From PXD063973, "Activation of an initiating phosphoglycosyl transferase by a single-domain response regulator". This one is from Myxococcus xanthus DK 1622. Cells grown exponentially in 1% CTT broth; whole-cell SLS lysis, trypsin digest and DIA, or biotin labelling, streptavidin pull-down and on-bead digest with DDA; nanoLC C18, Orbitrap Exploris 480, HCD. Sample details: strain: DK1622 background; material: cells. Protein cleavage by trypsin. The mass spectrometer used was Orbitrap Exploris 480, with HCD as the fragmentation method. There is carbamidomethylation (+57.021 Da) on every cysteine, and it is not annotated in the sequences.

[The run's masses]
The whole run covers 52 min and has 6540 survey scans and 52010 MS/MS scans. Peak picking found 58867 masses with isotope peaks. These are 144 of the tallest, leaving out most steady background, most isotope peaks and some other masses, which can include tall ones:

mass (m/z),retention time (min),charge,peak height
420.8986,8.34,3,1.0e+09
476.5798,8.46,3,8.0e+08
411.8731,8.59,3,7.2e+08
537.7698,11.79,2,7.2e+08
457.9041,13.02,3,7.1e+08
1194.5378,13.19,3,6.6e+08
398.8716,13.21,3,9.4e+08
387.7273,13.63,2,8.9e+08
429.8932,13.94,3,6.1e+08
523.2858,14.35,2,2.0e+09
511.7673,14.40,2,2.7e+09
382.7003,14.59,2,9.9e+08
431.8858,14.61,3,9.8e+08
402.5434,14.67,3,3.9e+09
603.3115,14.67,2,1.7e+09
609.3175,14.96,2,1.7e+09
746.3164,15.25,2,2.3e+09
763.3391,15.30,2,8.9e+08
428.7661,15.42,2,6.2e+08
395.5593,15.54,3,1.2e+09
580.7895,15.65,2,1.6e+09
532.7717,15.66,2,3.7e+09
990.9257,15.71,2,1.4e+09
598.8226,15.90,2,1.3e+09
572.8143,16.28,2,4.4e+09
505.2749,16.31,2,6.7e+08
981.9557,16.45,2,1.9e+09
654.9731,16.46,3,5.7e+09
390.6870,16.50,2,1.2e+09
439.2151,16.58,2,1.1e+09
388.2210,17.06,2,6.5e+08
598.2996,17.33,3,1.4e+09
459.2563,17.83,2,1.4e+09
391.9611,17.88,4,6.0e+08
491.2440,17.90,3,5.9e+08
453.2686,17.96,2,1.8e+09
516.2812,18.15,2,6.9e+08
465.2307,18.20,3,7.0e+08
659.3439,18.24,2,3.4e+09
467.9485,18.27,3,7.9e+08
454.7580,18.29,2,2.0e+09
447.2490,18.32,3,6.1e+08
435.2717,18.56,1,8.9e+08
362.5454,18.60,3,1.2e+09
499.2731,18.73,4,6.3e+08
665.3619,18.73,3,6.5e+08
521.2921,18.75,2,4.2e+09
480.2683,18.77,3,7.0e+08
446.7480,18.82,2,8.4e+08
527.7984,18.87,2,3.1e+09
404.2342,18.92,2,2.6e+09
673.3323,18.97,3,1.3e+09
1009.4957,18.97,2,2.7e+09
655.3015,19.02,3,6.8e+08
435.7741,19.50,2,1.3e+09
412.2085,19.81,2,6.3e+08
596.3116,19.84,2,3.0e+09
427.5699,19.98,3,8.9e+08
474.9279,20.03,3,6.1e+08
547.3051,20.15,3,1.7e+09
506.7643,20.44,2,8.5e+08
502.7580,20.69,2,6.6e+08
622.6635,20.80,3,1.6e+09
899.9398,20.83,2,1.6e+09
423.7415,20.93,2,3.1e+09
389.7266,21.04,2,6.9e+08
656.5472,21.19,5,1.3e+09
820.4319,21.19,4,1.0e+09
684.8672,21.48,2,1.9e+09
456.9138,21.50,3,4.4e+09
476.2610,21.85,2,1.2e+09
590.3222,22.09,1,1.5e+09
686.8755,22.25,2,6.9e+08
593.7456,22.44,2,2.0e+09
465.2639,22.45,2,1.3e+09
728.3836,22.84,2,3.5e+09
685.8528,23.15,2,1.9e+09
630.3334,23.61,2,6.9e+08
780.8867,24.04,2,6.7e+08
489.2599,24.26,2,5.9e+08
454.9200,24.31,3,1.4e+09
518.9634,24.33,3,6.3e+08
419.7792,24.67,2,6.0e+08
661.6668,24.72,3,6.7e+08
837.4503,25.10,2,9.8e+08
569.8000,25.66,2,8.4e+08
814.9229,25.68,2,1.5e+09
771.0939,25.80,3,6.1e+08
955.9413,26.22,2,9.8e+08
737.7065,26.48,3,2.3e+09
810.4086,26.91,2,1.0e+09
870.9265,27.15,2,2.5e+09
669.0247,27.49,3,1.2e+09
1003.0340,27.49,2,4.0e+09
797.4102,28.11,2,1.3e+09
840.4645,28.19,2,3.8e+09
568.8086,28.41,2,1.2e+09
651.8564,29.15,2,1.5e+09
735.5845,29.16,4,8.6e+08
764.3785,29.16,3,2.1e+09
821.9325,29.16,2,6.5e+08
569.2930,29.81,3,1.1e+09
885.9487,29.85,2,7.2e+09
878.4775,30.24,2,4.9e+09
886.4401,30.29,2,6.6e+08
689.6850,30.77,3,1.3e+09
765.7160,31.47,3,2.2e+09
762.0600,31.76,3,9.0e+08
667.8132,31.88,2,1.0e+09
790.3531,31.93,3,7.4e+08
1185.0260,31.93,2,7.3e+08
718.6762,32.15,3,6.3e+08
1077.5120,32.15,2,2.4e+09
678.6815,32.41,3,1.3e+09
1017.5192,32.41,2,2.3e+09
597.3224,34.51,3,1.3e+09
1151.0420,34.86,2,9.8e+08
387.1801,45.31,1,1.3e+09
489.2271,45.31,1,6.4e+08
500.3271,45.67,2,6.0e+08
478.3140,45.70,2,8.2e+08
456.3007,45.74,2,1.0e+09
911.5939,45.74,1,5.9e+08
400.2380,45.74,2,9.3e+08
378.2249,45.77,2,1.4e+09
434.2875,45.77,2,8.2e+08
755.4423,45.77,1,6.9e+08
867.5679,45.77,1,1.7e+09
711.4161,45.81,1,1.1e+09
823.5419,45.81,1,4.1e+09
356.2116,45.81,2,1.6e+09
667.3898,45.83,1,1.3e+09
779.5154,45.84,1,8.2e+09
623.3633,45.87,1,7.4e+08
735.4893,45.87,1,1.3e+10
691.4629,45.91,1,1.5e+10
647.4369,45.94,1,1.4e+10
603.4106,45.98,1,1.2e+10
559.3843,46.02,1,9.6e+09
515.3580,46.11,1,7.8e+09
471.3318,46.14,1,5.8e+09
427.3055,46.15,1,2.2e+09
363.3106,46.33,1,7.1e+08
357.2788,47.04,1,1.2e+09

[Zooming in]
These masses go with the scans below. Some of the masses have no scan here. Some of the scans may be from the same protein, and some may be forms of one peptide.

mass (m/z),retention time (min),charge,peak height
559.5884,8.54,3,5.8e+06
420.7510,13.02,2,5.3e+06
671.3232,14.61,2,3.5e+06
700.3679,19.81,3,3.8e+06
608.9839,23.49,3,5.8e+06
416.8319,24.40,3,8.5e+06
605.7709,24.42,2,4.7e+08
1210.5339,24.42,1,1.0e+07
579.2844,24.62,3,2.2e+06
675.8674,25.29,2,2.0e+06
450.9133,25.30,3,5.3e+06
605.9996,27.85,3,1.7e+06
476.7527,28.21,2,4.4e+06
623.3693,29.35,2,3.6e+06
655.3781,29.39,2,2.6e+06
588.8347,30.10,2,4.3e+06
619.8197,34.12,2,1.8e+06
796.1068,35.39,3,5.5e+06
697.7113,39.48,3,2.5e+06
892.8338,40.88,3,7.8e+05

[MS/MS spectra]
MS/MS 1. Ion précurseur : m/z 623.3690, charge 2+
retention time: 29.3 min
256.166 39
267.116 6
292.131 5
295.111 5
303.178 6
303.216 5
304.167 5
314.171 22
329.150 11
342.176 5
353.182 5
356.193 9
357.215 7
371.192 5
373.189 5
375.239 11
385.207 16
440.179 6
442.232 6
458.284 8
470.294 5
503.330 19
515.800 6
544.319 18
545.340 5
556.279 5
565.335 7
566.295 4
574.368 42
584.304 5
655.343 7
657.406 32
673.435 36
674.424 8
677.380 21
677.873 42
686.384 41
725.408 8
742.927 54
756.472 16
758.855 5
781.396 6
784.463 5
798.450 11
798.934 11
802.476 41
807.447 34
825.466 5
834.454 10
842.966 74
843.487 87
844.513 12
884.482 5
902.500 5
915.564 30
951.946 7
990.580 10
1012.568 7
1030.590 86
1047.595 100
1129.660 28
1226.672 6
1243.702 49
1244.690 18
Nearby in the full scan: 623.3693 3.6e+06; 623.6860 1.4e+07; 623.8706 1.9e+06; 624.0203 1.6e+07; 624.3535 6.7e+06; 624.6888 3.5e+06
Explained peaks: {"303.178": "y(2) +QR", "544.319": "y(4) +QI", "657.406": "y(5) +I", "756.472": "y(6) +V", "990.580": "y(8) +FS", "1047.595": "y(9) +G", "256.166": "b(3) +VVG"}
Ranked matches:
* VVGFSVIQIQR 99%
Protein: Radical SAM domain protein (MXAN_4603, Q1D3K2)
Apparently also in the isolation window: ALAELQNVDLEVASLRK (3+), giving y(2) 303.216, b(4) 385.207, y(4) 503.330, y(5) 574.368, y(6) 673.435, y(7) 802.476, y(8) 915.564, y(9) 1030.590, y(10) 1129.660, y(11) 1243.702

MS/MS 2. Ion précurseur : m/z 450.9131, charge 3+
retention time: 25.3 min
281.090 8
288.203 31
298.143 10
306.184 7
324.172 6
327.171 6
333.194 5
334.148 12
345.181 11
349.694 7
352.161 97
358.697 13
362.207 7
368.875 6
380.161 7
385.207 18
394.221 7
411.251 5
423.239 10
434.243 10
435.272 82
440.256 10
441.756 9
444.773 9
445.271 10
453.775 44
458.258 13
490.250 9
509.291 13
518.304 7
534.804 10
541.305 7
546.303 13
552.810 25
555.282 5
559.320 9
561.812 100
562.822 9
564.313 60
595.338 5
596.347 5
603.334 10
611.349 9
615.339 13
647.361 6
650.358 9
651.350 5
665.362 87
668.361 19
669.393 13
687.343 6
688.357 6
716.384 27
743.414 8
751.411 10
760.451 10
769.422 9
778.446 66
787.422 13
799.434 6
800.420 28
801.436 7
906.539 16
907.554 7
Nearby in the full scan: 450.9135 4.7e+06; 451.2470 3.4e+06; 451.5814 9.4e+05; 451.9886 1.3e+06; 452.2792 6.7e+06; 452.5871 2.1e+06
Explained peaks: {"288.203": "y(2) +LR", "435.272": "y(3) +F", "564.313": "y(4) +E", "665.362": "y(5) +T", "778.446": "y(6) +L", "906.539": "y(7) +K", "453.775": "y(7) 2+", "561.812": "y(9) 2+ +SE", "611.349": "y(10) 2+ +V", "787.422": "b(7)", "546.303": "y(4)-H2O", "444.773": "y(7)-H2O 2+", "509.291": "y(8)-H2O 2+", "552.810": "y(9)-H2O 2+", "298.143": "b(3)-H2O", "555.282": "b(5)-H2O", "668.361": "b(6)-H2O", "385.207": "b(7)-H2O 2+", "458.258": "int(SEKL)", "445.271": "y(7)-H2O 2+ iso1"}
Ranked matches:
* EVSEKLTEFLR 99%
Protein: Conserved domain protein (MXAN_6460, Q1CYE0)

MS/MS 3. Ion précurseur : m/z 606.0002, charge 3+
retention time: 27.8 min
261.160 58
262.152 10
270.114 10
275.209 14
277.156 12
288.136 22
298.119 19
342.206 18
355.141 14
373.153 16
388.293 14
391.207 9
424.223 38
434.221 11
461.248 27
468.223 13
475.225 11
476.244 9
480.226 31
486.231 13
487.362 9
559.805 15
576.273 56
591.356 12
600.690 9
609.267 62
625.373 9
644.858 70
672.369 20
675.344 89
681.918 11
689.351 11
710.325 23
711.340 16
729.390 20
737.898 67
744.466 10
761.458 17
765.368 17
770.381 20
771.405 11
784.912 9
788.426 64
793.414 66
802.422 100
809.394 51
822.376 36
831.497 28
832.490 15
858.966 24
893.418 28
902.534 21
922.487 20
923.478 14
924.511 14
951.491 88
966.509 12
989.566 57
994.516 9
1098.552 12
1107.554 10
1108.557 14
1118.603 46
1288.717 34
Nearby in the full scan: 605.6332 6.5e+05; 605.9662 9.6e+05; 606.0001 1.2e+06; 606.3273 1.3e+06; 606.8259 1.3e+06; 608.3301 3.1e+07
Explained peaks: {"275.209": "y(2) +KK", "388.293": "y(3) +L", "487.362": "y(4) +V", "744.466": "y(6) +QE", "831.497": "y(7) +S", "902.534": "y(8) +A", "989.566": "y(9) +S", "1118.603": "y(10) +E", "559.805": "y(10) 2+", "1288.717": "y(12) +GL", "644.858": "y(12) 2+", "737.898": "y(13) 2+ +W", "802.422": "y(14) 2+ +E", "858.966": "y(15) 2+ +I", "342.206": "b(3) +VIE", "729.390": "y(13)-NH3 2+", "793.414": "y(14)-H2O 2+", "355.141": "int(EWG-H2O)", "373.153": "int(EWG)"}
Ranked matches:
* VIEWGLESASQEVLKK 99%
Protein: Radical SAM domain protein (MXAN_4603, Q1D3K2)

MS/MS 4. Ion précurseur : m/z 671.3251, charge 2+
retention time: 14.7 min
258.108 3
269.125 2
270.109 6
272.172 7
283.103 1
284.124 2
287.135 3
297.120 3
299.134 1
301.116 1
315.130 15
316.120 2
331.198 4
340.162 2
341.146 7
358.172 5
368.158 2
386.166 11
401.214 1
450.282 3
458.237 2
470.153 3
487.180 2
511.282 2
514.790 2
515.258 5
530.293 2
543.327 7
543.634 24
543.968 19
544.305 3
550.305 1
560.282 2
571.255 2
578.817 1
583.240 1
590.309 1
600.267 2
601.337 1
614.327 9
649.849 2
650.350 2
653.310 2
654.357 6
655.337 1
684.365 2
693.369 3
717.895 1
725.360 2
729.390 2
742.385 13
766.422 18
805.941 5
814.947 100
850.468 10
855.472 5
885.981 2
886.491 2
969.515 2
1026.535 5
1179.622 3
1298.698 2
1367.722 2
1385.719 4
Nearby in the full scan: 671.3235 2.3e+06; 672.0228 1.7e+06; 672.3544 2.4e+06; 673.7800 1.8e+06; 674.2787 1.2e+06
Explained peaks: {"272.172": "y(2) +PR", "401.214": "y(3) +E", "515.258": "y(4) +N", "614.327": "y(5) +V", "742.385": "y(6) +Q", "855.472": "y(7) +I", "969.515": "y(8) +N", "1026.535": "y(9) +G", "487.180": "b(5)", "600.267": "b(6) +I", "725.360": "y(6)-NH3", "470.153": "b(5)-NH3", "583.240": "b(6)-NH3"}
Ranked matches:
* DAEGNIQVNEPR 99%
Protein: Radical SAM domain protein (MXAN_4603, Q1D3K2)
Apparently also in the isolation window: GADAAPPVRPPAGGAQAGAASPK (3+), giving b(4) 315.130, y(3) 331.198, b(5) 386.166, y(6) 530.293, y(8) 729.390, y(14) 1179.622

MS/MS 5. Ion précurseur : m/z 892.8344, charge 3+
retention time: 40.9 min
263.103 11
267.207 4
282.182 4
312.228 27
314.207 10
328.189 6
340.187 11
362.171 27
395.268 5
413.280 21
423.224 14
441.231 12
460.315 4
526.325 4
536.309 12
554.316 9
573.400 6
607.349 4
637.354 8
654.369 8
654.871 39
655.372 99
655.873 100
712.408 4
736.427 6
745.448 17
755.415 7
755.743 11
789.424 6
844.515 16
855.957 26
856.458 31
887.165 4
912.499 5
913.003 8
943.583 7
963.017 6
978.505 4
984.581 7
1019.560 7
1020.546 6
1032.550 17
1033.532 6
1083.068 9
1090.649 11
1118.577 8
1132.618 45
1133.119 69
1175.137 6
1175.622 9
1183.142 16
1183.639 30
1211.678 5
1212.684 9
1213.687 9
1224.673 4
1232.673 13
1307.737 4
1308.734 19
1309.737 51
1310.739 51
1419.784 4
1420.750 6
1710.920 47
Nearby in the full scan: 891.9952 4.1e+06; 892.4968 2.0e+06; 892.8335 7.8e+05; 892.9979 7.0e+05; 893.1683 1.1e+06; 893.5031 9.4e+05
Explained peaks: {"460.315": "y(4)", "573.400": "y(5) +L", "745.448": "y(7) +GD", "844.515": "y(8) +V", "943.583": "y(9) +V", "1090.649": "y(10) +F", "1419.784": "y(13) +DDV", "1710.920": "y(16) +PGH", "855.957": "y(16) 2+", "912.499": "y(17) 2+ +I", "963.017": "y(18) 2+ +T", "1019.560": "y(19) 2+ +L", "1132.618": "y(21) 2+ +PE", "1183.142": "y(22) 2+ +T", "1232.673": "y(23) 2+ +V", "312.228": "b(3) +VLV", "413.280": "b(4) +T", "395.268": "b(4)-H2O", "887.165": "p-NH3 3+", "314.207": "int(LVT)", "340.187": "int(PEL)", "362.171": "int(DVF)", "554.316": "int(PELTI)", "856.458": "y(16) 2+ iso1", "913.003": "y(17) 2+ iso1", "1133.119": "y(21) 2+ iso1", "1183.639": "y(22) 2+ iso1"}
Ranked matches:
* VLVTPELTIPGHDDVFVVGDLSLLK 99%
Protein: NADH:ubiquinone reductase (non-electrogenic) (MXAN_1442, Q1DCC4)

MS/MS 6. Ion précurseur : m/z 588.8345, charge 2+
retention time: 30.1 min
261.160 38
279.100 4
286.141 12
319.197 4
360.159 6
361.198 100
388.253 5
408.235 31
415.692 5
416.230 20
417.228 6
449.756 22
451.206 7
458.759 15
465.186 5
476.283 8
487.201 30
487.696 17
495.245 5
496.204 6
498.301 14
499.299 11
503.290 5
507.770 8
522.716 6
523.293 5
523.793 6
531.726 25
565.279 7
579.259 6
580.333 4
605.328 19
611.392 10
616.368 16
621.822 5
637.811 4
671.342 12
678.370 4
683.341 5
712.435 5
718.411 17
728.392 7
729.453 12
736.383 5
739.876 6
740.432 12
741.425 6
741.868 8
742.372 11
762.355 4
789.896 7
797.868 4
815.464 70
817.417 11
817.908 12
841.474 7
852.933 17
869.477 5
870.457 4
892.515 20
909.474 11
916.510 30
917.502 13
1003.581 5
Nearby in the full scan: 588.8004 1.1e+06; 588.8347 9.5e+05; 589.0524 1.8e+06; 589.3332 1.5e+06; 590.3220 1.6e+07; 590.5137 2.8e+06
Explained peaks: {"476.283": "y(4)", "605.328": "y(5) +E", "718.411": "y(6) +L", "815.464": "y(7) +P", "408.235": "y(7) 2+", "916.510": "y(8) +T", "458.759": "y(8) 2+", "261.160": "b(2) +LF", "449.756": "y(8)-H2O 2+", "523.293": "y(9)-H2O 2+", "523.793": "y(9)-H2O 2+ iso1"}
Ranked matches:
* LFTPLEITSR 99%
Protein: Radical SAM domain protein (MXAN_4603, Q1D3K2)
Apparently also in the isolation window: VRLELEEPDYEHIFYVTAK (4+), giving y(3) 319.197, b(4) 498.301, b(5) 611.392, b(6) 740.432, b(7) 869.477

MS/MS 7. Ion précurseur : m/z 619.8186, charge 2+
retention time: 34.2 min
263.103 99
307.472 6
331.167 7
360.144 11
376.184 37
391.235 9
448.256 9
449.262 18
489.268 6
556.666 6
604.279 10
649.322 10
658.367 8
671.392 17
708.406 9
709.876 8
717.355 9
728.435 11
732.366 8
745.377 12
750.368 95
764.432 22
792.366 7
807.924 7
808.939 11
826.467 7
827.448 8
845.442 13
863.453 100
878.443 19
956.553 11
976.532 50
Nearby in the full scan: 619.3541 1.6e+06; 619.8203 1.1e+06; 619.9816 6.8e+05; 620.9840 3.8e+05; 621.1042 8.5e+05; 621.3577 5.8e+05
Explained peaks: {"391.235": "y(3) +MLK", "649.322": "y(5) +EE", "750.368": "y(6) +T", "863.453": "y(7) +L", "976.532": "y(8) +L", "263.103": "b(2) +DF", "376.184": "b(3) +L", "489.268": "b(4) +L", "845.442": "y(7)-H2O"}
Ranked matches:
* DFLLTEEMLK 99%
Protein: Radical SAM domain protein (MXAN_4603, Q1D3K2)

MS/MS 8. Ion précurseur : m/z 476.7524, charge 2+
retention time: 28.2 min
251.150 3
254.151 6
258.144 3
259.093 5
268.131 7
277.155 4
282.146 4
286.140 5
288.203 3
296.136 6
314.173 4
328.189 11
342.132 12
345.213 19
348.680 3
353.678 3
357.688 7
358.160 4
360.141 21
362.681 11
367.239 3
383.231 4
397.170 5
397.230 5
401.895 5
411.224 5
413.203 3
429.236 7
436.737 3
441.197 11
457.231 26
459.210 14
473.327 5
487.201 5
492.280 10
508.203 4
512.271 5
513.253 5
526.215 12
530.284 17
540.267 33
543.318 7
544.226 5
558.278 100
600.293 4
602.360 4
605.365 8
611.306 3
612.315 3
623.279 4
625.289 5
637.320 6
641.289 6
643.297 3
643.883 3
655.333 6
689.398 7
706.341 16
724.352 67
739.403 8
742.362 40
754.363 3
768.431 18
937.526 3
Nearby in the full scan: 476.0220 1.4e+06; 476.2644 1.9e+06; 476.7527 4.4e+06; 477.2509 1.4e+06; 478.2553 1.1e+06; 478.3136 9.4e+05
Explained peaks: none
Ranked matches: no peptide assigned

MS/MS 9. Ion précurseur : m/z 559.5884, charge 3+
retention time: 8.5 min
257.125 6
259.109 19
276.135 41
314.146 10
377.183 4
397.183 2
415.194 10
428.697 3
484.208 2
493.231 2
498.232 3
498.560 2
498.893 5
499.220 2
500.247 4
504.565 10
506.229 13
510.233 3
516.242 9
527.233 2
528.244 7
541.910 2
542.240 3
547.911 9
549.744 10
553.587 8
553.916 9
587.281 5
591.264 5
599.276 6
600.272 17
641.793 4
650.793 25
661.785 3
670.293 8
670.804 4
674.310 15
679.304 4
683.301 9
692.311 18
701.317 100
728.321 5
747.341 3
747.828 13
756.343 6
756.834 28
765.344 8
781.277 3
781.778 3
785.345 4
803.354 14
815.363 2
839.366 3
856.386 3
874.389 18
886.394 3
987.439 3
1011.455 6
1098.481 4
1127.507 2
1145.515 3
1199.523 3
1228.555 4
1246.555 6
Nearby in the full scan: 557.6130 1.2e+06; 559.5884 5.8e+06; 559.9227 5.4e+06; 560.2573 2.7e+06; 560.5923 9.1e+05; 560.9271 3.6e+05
Explained peaks: {"257.125": "y(2) +TH", "314.146": "y(3) +G", "415.194": "y(4) +T", "516.242": "y(5) +T", "587.281": "y(6) +A", "674.310": "y(7) +S", "1011.455": "y(10) +HAE", "506.229": "y(10) 2+", "1098.481": "y(11) +S", "549.744": "y(11) 2+", "1199.523": "y(12) +T", "600.272": "y(12) 2+", "650.793": "y(13) 2+ +T", "701.317": "y(14) 2+ +T", "765.344": "y(15) 2+ +Q", "276.135": "b(2) +FQ", "377.183": "b(3) +T", "397.183": "y(4)-H2O", "498.232": "y(5)-H2O", "591.264": "y(12)-H2O 2+", "641.793": "y(13)-H2O 2+", "692.311": "y(14)-H2O 2+", "756.343": "y(15)-H2O 2+", "756.834": "y(15)-NH3 2+", "259.109": "b(2)-NH3", "428.697": "b(8)-H2O 2+", "553.587": "p-H2O 3+", "553.916": "p-NH3 3+"}
Ranked matches:
* FQTTTSHAESATTGTH 99%
Protein: NADH:ubiquinone reductase (non-electrogenic) (MXAN_1442, Q1DCC4)

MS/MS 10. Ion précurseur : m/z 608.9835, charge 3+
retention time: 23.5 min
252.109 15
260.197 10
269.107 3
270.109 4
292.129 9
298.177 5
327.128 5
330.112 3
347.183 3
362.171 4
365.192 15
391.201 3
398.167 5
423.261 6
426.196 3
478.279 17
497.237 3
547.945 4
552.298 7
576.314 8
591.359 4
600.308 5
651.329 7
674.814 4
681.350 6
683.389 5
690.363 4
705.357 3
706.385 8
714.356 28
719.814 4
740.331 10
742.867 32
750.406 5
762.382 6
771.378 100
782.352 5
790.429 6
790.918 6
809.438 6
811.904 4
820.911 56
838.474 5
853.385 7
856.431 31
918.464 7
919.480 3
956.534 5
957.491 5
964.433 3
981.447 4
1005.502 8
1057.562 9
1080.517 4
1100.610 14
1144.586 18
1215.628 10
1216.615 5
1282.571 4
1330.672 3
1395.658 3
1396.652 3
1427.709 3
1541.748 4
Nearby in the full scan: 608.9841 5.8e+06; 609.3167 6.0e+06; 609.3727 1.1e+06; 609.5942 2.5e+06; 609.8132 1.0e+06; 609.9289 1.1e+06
Explained peaks: {"260.197": "y(2) +LK", "423.261": "y(3) +Y", "552.298": "y(4) +E", "809.438": "y(6) +KE", "1057.562": "y(8) +TF", "1215.628": "y(10) +AS", "1427.709": "y(12) +PD", "714.356": "y(12) 2+", "742.867": "y(13) 2+ +G", "1541.748": "y(14) +G", "771.378": "y(14) 2+", "820.911": "y(15) 2+ +V", "856.431": "y(16) 2+ +A", "681.350": "b(8)", "1144.586": "b(12)", "705.357": "y(12)-H2O 2+", "762.382": "y(14)-H2O 2+", "811.904": "y(15)-H2O 2+", "270.109": "int(GPD)", "327.128": "int(GGPD)"}
Ranked matches:
* IAVGGPDASTFKEEYLK 99%
Protein: Radical SAM domain protein (MXAN_4603, Q1D3K2)
Apparently also in the isolation window: PLSPDPYSALR (2+), giving b(3) 298.177, y(6) 706.385, y(8) 918.464, y(9) 1005.502

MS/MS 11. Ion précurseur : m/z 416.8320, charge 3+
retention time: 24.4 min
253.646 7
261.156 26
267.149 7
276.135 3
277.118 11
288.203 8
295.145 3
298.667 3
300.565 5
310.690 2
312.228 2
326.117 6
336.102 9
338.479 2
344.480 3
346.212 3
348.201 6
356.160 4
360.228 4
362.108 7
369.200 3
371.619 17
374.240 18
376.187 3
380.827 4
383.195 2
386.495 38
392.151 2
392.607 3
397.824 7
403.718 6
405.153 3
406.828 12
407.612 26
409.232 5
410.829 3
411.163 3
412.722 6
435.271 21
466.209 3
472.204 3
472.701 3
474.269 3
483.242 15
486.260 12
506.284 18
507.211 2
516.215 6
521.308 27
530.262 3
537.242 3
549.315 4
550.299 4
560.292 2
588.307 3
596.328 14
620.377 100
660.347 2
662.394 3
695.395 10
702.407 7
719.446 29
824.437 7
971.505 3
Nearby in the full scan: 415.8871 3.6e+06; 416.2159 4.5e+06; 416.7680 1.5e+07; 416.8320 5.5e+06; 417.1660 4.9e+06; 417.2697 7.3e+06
Explained peaks: {"288.203": "y(2) +LR", "435.271": "y(3) +F", "472.701": "y(7) 2+", "516.215": "y(8) 2+ +S", "344.480": "y(8) 3+", "397.824": "y(9) 3+ +C", "507.211": "y(8)-H2O 2+", "410.829": "p-H2O 3+", "411.163": "p-NH3 3+"}
Ranked matches:
* GCSPCVDFLR + a calcium ion in place of two protons (+37.947 Da) (site open) 35%
Protein: Conserved domain protein (MXAN_6460, Q1CYE0), if the peptide is right

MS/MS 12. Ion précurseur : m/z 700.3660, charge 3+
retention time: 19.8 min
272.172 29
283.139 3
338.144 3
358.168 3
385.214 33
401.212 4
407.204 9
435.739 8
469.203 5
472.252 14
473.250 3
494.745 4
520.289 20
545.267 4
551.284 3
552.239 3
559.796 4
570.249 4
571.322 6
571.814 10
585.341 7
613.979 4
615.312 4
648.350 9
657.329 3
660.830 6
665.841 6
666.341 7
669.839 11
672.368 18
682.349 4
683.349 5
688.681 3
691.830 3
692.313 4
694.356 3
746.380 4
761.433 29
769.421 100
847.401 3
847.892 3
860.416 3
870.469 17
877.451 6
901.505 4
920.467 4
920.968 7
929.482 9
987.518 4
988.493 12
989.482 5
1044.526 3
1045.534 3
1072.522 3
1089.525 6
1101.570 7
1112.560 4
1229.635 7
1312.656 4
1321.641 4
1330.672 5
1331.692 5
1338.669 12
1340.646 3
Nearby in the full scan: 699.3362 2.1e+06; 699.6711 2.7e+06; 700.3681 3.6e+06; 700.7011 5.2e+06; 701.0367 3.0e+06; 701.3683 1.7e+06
Explained peaks: {"272.172": "y(2) +PR", "401.212": "y(3) +E", "472.252": "y(4) +A", "585.341": "y(5) +I", "672.368": "y(6) +S", "769.421": "y(7) +P", "385.214": "y(7) 2+", "870.469": "y(8) +T", "435.739": "y(8) 2+", "1112.560": "y(11) +GGQ", "1338.669": "y(13) +PE", "669.839": "y(13) 2+", "929.482": "y(18) 2+", "648.350": "b(6)", "761.433": "b(7) +L", "987.518": "b(9) +PE", "1101.570": "b(11) +GG", "551.284": "b(11) 2+", "1229.635": "b(12) +Q", "615.312": "b(12) 2+", "1330.672": "b(13) +T", "665.841": "b(13) 2+", "1321.641": "y(13)-NH3", "660.830": "y(13)-H2O 2+", "920.467": "y(18)-H2O 2+", "920.968": "y(18)-NH3 2+", "1312.656": "b(13)-H2O", "657.329": "b(13)-NH3 2+", "694.356": "p-H2O 3+", "407.204": "int(PTHA)", "469.203": "int(PEGGQ)", "520.289": "int(PTHAL)", "570.249": "int(PEGGQT)", "666.341": "b(13) 2+ iso1"}
Ranked matches:
* LQPTHALPEGGQTPSIAEPR 99%
Protein: NADH:ubiquinone reductase (non-electrogenic) (MXAN_1442, Q1DCC4)

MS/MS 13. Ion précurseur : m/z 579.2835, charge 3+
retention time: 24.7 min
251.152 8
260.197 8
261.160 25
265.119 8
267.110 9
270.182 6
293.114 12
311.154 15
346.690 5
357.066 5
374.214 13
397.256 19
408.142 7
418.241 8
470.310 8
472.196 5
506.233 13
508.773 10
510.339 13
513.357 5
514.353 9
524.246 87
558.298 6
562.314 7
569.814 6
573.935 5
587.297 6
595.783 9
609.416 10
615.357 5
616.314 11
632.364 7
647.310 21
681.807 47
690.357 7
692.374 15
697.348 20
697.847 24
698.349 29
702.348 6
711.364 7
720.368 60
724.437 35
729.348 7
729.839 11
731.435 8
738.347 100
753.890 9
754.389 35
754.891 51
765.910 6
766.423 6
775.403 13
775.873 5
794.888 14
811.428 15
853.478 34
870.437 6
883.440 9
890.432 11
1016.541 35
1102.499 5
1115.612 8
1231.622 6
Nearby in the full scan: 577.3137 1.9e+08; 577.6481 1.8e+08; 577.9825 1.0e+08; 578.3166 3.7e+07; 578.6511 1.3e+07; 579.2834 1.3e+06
Explained peaks: {"374.214": "y(3) +AQR", "647.310": "y(6) +GTD", "775.403": "y(7) +K", "890.432": "y(8) +D", "595.783": "y(10) 2+ +NW", "738.347": "y(13) 2+ +LGD", "794.888": "y(14) 2+ +L", "261.160": "b(2) +FL", "729.348": "y(13)-H2O 2+", "729.839": "y(13)-NH3 2+"}
Ranked matches:
* FLLGDNWDKGTDAQR 99%
Protein: Toluene tolerance protein (MXAN_6518, Q1CY82)
Apparently also in the isolation window: HELSGPVYEDVIHLK (3+), giving y(2) 260.197, b(2) 267.110, y(3) 397.256, y(4) 510.339, b(5) 524.246, b(7) 720.368, y(6) 724.437, y(7) 853.478, y(8) 1016.541, y(9) 1115.612

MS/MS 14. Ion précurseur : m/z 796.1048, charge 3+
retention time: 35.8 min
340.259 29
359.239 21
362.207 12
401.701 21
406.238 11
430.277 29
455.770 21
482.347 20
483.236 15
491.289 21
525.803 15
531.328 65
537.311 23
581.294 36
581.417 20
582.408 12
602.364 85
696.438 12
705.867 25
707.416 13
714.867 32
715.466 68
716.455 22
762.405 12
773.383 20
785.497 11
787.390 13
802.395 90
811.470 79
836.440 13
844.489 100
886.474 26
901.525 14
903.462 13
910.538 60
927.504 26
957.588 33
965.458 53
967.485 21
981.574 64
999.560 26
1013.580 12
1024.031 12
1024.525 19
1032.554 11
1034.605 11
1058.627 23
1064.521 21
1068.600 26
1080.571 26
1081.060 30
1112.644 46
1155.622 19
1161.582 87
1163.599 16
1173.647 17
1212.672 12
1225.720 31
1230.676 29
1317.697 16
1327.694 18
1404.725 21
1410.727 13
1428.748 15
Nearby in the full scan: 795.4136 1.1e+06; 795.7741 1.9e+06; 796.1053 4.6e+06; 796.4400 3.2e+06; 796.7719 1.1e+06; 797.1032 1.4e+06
Explained peaks: {"362.207": "y(3) +SQK", "802.395": "y(7)", "401.701": "y(7) 2+", "965.458": "y(8) +Y", "483.236": "y(8) 2+", "1064.521": "y(9) +V", "1161.582": "y(10) +P", "581.294": "y(10) 2+", "967.485": "y(17) 2+", "1024.031": "y(18) 2+ +I", "1080.571": "y(19) 2+ +L", "340.259": "b(3) +IIL", "1013.580": "b(9)", "1112.644": "b(10) +V", "1225.720": "b(11) +L", "1024.525": "y(18) 2+ iso1"}
Ranked matches:
* IILIEGMDKVLPVYPDDLSQK 99%
Protein: NADH:ubiquinone reductase (non-electrogenic) (MXAN_1442, Q1DCC4)
Apparently also in the isolation window: RVLIVDDVASSGDTLELATALAR (3+), giving y(3) 359.239, y(4) 430.277, b(4) 482.347, y(5) 531.328, b(5) 581.417, y(6) 602.364, b(6) 696.438, b(7) 811.470, y(8) 844.489, b(8) 910.538, b(9) 981.574, y(10) 1058.627, y(11) 1173.647, y(12) 1230.676, y(13) 1317.697, b(13) 1327.694

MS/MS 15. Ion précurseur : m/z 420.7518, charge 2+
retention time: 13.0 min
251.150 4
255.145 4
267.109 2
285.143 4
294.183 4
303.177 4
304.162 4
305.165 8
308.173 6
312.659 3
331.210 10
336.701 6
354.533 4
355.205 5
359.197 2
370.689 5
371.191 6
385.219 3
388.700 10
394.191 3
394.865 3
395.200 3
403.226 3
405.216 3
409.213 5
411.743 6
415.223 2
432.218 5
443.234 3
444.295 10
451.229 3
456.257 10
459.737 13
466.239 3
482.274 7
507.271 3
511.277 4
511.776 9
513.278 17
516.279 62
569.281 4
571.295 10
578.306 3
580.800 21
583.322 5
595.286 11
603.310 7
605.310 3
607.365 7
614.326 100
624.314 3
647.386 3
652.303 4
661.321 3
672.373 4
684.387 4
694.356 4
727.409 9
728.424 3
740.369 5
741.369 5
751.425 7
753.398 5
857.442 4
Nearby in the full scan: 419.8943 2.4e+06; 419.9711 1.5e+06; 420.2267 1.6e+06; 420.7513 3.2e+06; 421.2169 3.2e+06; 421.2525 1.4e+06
Explained peaks: {"456.257": "y(4)", "513.278": "y(5) +G", "614.326": "y(6) +T", "727.409": "y(7) +I", "255.145": "y(2)-NH3", "355.205": "y(7)-H2O 2+", "411.743": "p-H2O 2+"}
Ranked matches:
* IITGPSPR 99%
Protein: NADH:ubiquinone reductase (non-electrogenic) (MXAN_1442, Q1DCC4)

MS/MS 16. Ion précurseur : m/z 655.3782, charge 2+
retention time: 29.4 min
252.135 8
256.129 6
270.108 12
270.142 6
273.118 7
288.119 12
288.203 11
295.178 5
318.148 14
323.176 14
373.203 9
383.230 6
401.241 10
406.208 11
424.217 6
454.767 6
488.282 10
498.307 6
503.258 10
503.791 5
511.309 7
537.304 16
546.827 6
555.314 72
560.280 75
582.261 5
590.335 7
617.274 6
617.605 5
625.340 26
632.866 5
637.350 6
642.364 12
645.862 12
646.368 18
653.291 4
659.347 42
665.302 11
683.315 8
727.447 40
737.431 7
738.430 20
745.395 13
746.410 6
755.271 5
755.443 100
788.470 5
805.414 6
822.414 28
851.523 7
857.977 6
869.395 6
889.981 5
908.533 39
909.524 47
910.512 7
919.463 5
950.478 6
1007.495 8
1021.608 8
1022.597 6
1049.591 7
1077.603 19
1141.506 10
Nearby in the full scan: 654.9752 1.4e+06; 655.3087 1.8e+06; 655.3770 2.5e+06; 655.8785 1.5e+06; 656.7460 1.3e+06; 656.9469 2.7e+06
Explained peaks: {"401.241": "y(4)", "555.314": "y(6) +PG", "498.307": "b(4)", "642.364": "b(6) +GS", "755.443": "b(7) +I", "909.524": "b(9) +PG", "503.791": "b(10) 2+ +P", "1077.603": "b(11) +A", "383.230": "y(4)-H2O", "590.335": "y(12)-NH3 2+", "537.304": "b(5)-H2O", "625.340": "b(6)-NH3", "737.431": "b(7)-H2O", "738.430": "b(7)-NH3", "727.447": "a(7)", "646.368": "p-H2O 2+", "252.135": "int(PGP)"}
Ranked matches:
* IRLDGSIPGPATL 80%
* IRLDSGIPGPATL 15%
Two adjacent residues could be the other way round.
Protein: Diguanylate cyclase (MXAN_5347, Q1D1H6), if the peptide is right
Apparently also in the isolation window: NAHSATTWSGQYVGGAEAR (3+), giving y(5) 503.258, y(6) 560.280, y(7) 659.347, b(7) 683.315, y(8) 822.414, b(8) 869.395, y(9) 950.478, y(10) 1007.495, b(11) 1141.506

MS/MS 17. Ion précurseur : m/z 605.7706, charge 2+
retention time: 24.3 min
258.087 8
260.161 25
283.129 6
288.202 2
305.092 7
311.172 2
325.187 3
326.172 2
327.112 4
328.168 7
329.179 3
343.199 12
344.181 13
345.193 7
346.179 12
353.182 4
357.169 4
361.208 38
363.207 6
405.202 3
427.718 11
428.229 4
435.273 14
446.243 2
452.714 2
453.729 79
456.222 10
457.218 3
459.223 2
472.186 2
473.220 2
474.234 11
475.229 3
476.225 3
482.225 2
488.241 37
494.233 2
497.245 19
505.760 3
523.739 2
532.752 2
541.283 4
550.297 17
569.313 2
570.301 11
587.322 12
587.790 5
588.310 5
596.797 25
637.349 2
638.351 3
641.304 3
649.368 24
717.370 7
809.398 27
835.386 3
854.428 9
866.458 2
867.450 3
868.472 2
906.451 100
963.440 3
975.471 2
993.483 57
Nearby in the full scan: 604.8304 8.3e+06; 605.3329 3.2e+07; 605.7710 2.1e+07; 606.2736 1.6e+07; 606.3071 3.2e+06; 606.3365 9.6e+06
Explained peaks: {"288.202": "y(2) +LR", "435.273": "y(3) +F", "550.297": "y(4) +D", "649.368": "y(5) +V", "325.187": "y(5) 2+", "809.398": "y(6) +C", "405.202": "y(6) 2+", "906.451": "y(7) +P", "453.729": "y(7) 2+", "993.483": "y(8) +S", "497.245": "y(8) 2+", "305.092": "b(3) +GCS", "975.471": "y(8)-H2O", "488.241": "y(8)-H2O 2+", "472.186": "int(PCVD)"}
Ranked matches:
* GCSPCVDFLR 99%
Protein: Conserved domain protein (MXAN_6460, Q1CYE0)

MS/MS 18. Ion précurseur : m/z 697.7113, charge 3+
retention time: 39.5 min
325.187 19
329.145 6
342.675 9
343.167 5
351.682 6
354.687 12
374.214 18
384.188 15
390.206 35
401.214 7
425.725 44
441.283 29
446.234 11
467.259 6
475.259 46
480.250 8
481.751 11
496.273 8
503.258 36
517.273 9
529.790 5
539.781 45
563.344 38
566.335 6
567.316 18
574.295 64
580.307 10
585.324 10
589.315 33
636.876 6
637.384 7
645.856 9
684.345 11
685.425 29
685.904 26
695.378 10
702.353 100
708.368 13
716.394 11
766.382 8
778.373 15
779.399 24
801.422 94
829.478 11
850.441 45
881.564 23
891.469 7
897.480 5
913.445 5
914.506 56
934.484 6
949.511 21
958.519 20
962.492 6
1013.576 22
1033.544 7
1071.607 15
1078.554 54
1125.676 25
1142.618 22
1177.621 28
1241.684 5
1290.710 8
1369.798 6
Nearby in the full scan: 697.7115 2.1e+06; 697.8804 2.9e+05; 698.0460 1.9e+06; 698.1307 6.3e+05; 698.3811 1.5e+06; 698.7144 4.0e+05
Explained peaks: {"374.214": "y(3) +QAR", "503.258": "y(4) +E", "574.295": "y(5) +A", "702.353": "y(6) +Q", "351.682": "y(6) 2+", "801.422": "y(7) +V", "401.214": "y(7) 2+", "914.506": "y(8) +L", "1013.576": "y(9) +V", "1142.618": "y(10) +E", "1241.684": "y(11) +V", "384.188": "b(4)", "580.307": "b(6) +PV", "708.368": "b(7) +Q", "779.399": "b(8) +A", "850.441": "b(9) +A", "949.511": "b(10) +V", "1078.554": "b(11) +E", "1177.621": "b(12) +V", "1290.710": "b(13) +L", "684.345": "y(6)-H2O", "342.675": "y(6)-H2O 2+", "343.167": "y(6)-NH3 2+", "897.480": "y(8)-NH3", "329.145": "int(QAE)", "467.259": "int(PVQAA)"}
Ranked matches:
* SPQAPVQAAVEVLVQAEQAR 98%
Protein: Diguanylate cyclase (MXAN_5347, Q1D1H6)
Apparently also in the isolation window: NPLLEIAVELER (2+), giving b(3) 325.187, b(5) 567.316, y(6) 716.394, y(7) 829.478, y(8) 958.519, y(9) 1071.607

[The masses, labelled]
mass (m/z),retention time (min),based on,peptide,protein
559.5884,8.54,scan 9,FQTTTSHAESATTGTH,NADH:ubiquinone reductase (non-electrogenic) (Q1DCC4)
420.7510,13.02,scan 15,IITGPSPR,NADH:ubiquinone reductase (non-electrogenic) (Q1DCC4)
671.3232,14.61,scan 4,DAEGNIQVNEPR,Radical SAM domain protein (Q1D3K2)
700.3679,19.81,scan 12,LQPTHALPEGGQTPSIAEPR,NADH:ubiquinone reductase (non-electrogenic) (Q1DCC4)
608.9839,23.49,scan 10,IAVGGPDASTFKEEYLK,Radical SAM domain protein (Q1D3K2)
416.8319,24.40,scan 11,"GCSPCVDFLR and a calcium ion in place of two protons (+37.947 Da), position not fixed by the fragments (only a guess)","Conserved domain protein (Q1CYE0), if the peptide is right"
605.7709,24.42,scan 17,GCSPCVDFLR,Conserved domain protein (Q1CYE0)
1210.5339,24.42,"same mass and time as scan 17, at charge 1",GCSPCVDFLR,Conserved domain protein (Q1CYE0)
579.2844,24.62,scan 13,FLLGDNWDKGTDAQR,Toluene tolerance protein (Q1CY82)
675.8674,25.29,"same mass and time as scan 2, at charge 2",EVSEKLTEFLR,Conserved domain protein (Q1CYE0)
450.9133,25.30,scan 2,EVSEKLTEFLR,Conserved domain protein (Q1CYE0)
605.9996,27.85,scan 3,VIEWGLESASQEVLKK,Radical SAM domain protein (Q1D3K2)
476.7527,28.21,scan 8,unknown,-
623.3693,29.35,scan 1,VVGFSVIQIQR,Radical SAM domain protein (Q1D3K2)
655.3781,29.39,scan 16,IRLDGSIPGPATL (uncertain),"Diguanylate cyclase (Q1D1H6), if the peptide is right"
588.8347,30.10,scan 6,LFTPLEITSR,Radical SAM domain protein (Q1D3K2)
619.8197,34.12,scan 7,DFLLTEEMLK,Radical SAM domain protein (Q1D3K2)
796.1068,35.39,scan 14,IILIEGMDKVLPVYPDDLSQK,NADH:ubiquinone reductase (non-electrogenic) (Q1DCC4)
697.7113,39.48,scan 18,SPQAPVQAAVEVLVQAEQAR,Diguanylate cyclase (Q1D1H6)
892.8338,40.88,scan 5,VLVTPELTIPGHDDVFVVGDLSLLK,NADH:ubiquinone reductase (non-electrogenic) (Q1DCC4)

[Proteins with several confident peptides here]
- Scans 1, 3, 4, 6, 7 and 10: 6 peptides of Radical SAM domain protein (MXAN_4603, Q1D3K2). These scans cover residues 68-77, 194-204, 222-238, 274-285, 413-428 and 498-507 of its 588 residues.
- Scans 2 and 17: 2 peptides of Conserved domain protein (MXAN_6460, Q1CYE0). These scans cover residues 33-42 and 62-72 of its 79 residues. Scan 11 may belong here too.
- Scans 5, 9, 12, 14 and 15: 5 peptides of NADH:ubiquinone reductase (non-electrogenic) (MXAN_1442, Q1DCC4). These scans cover residues 202-222, 285-309, 415-422 and 426-461 of its 461 residues.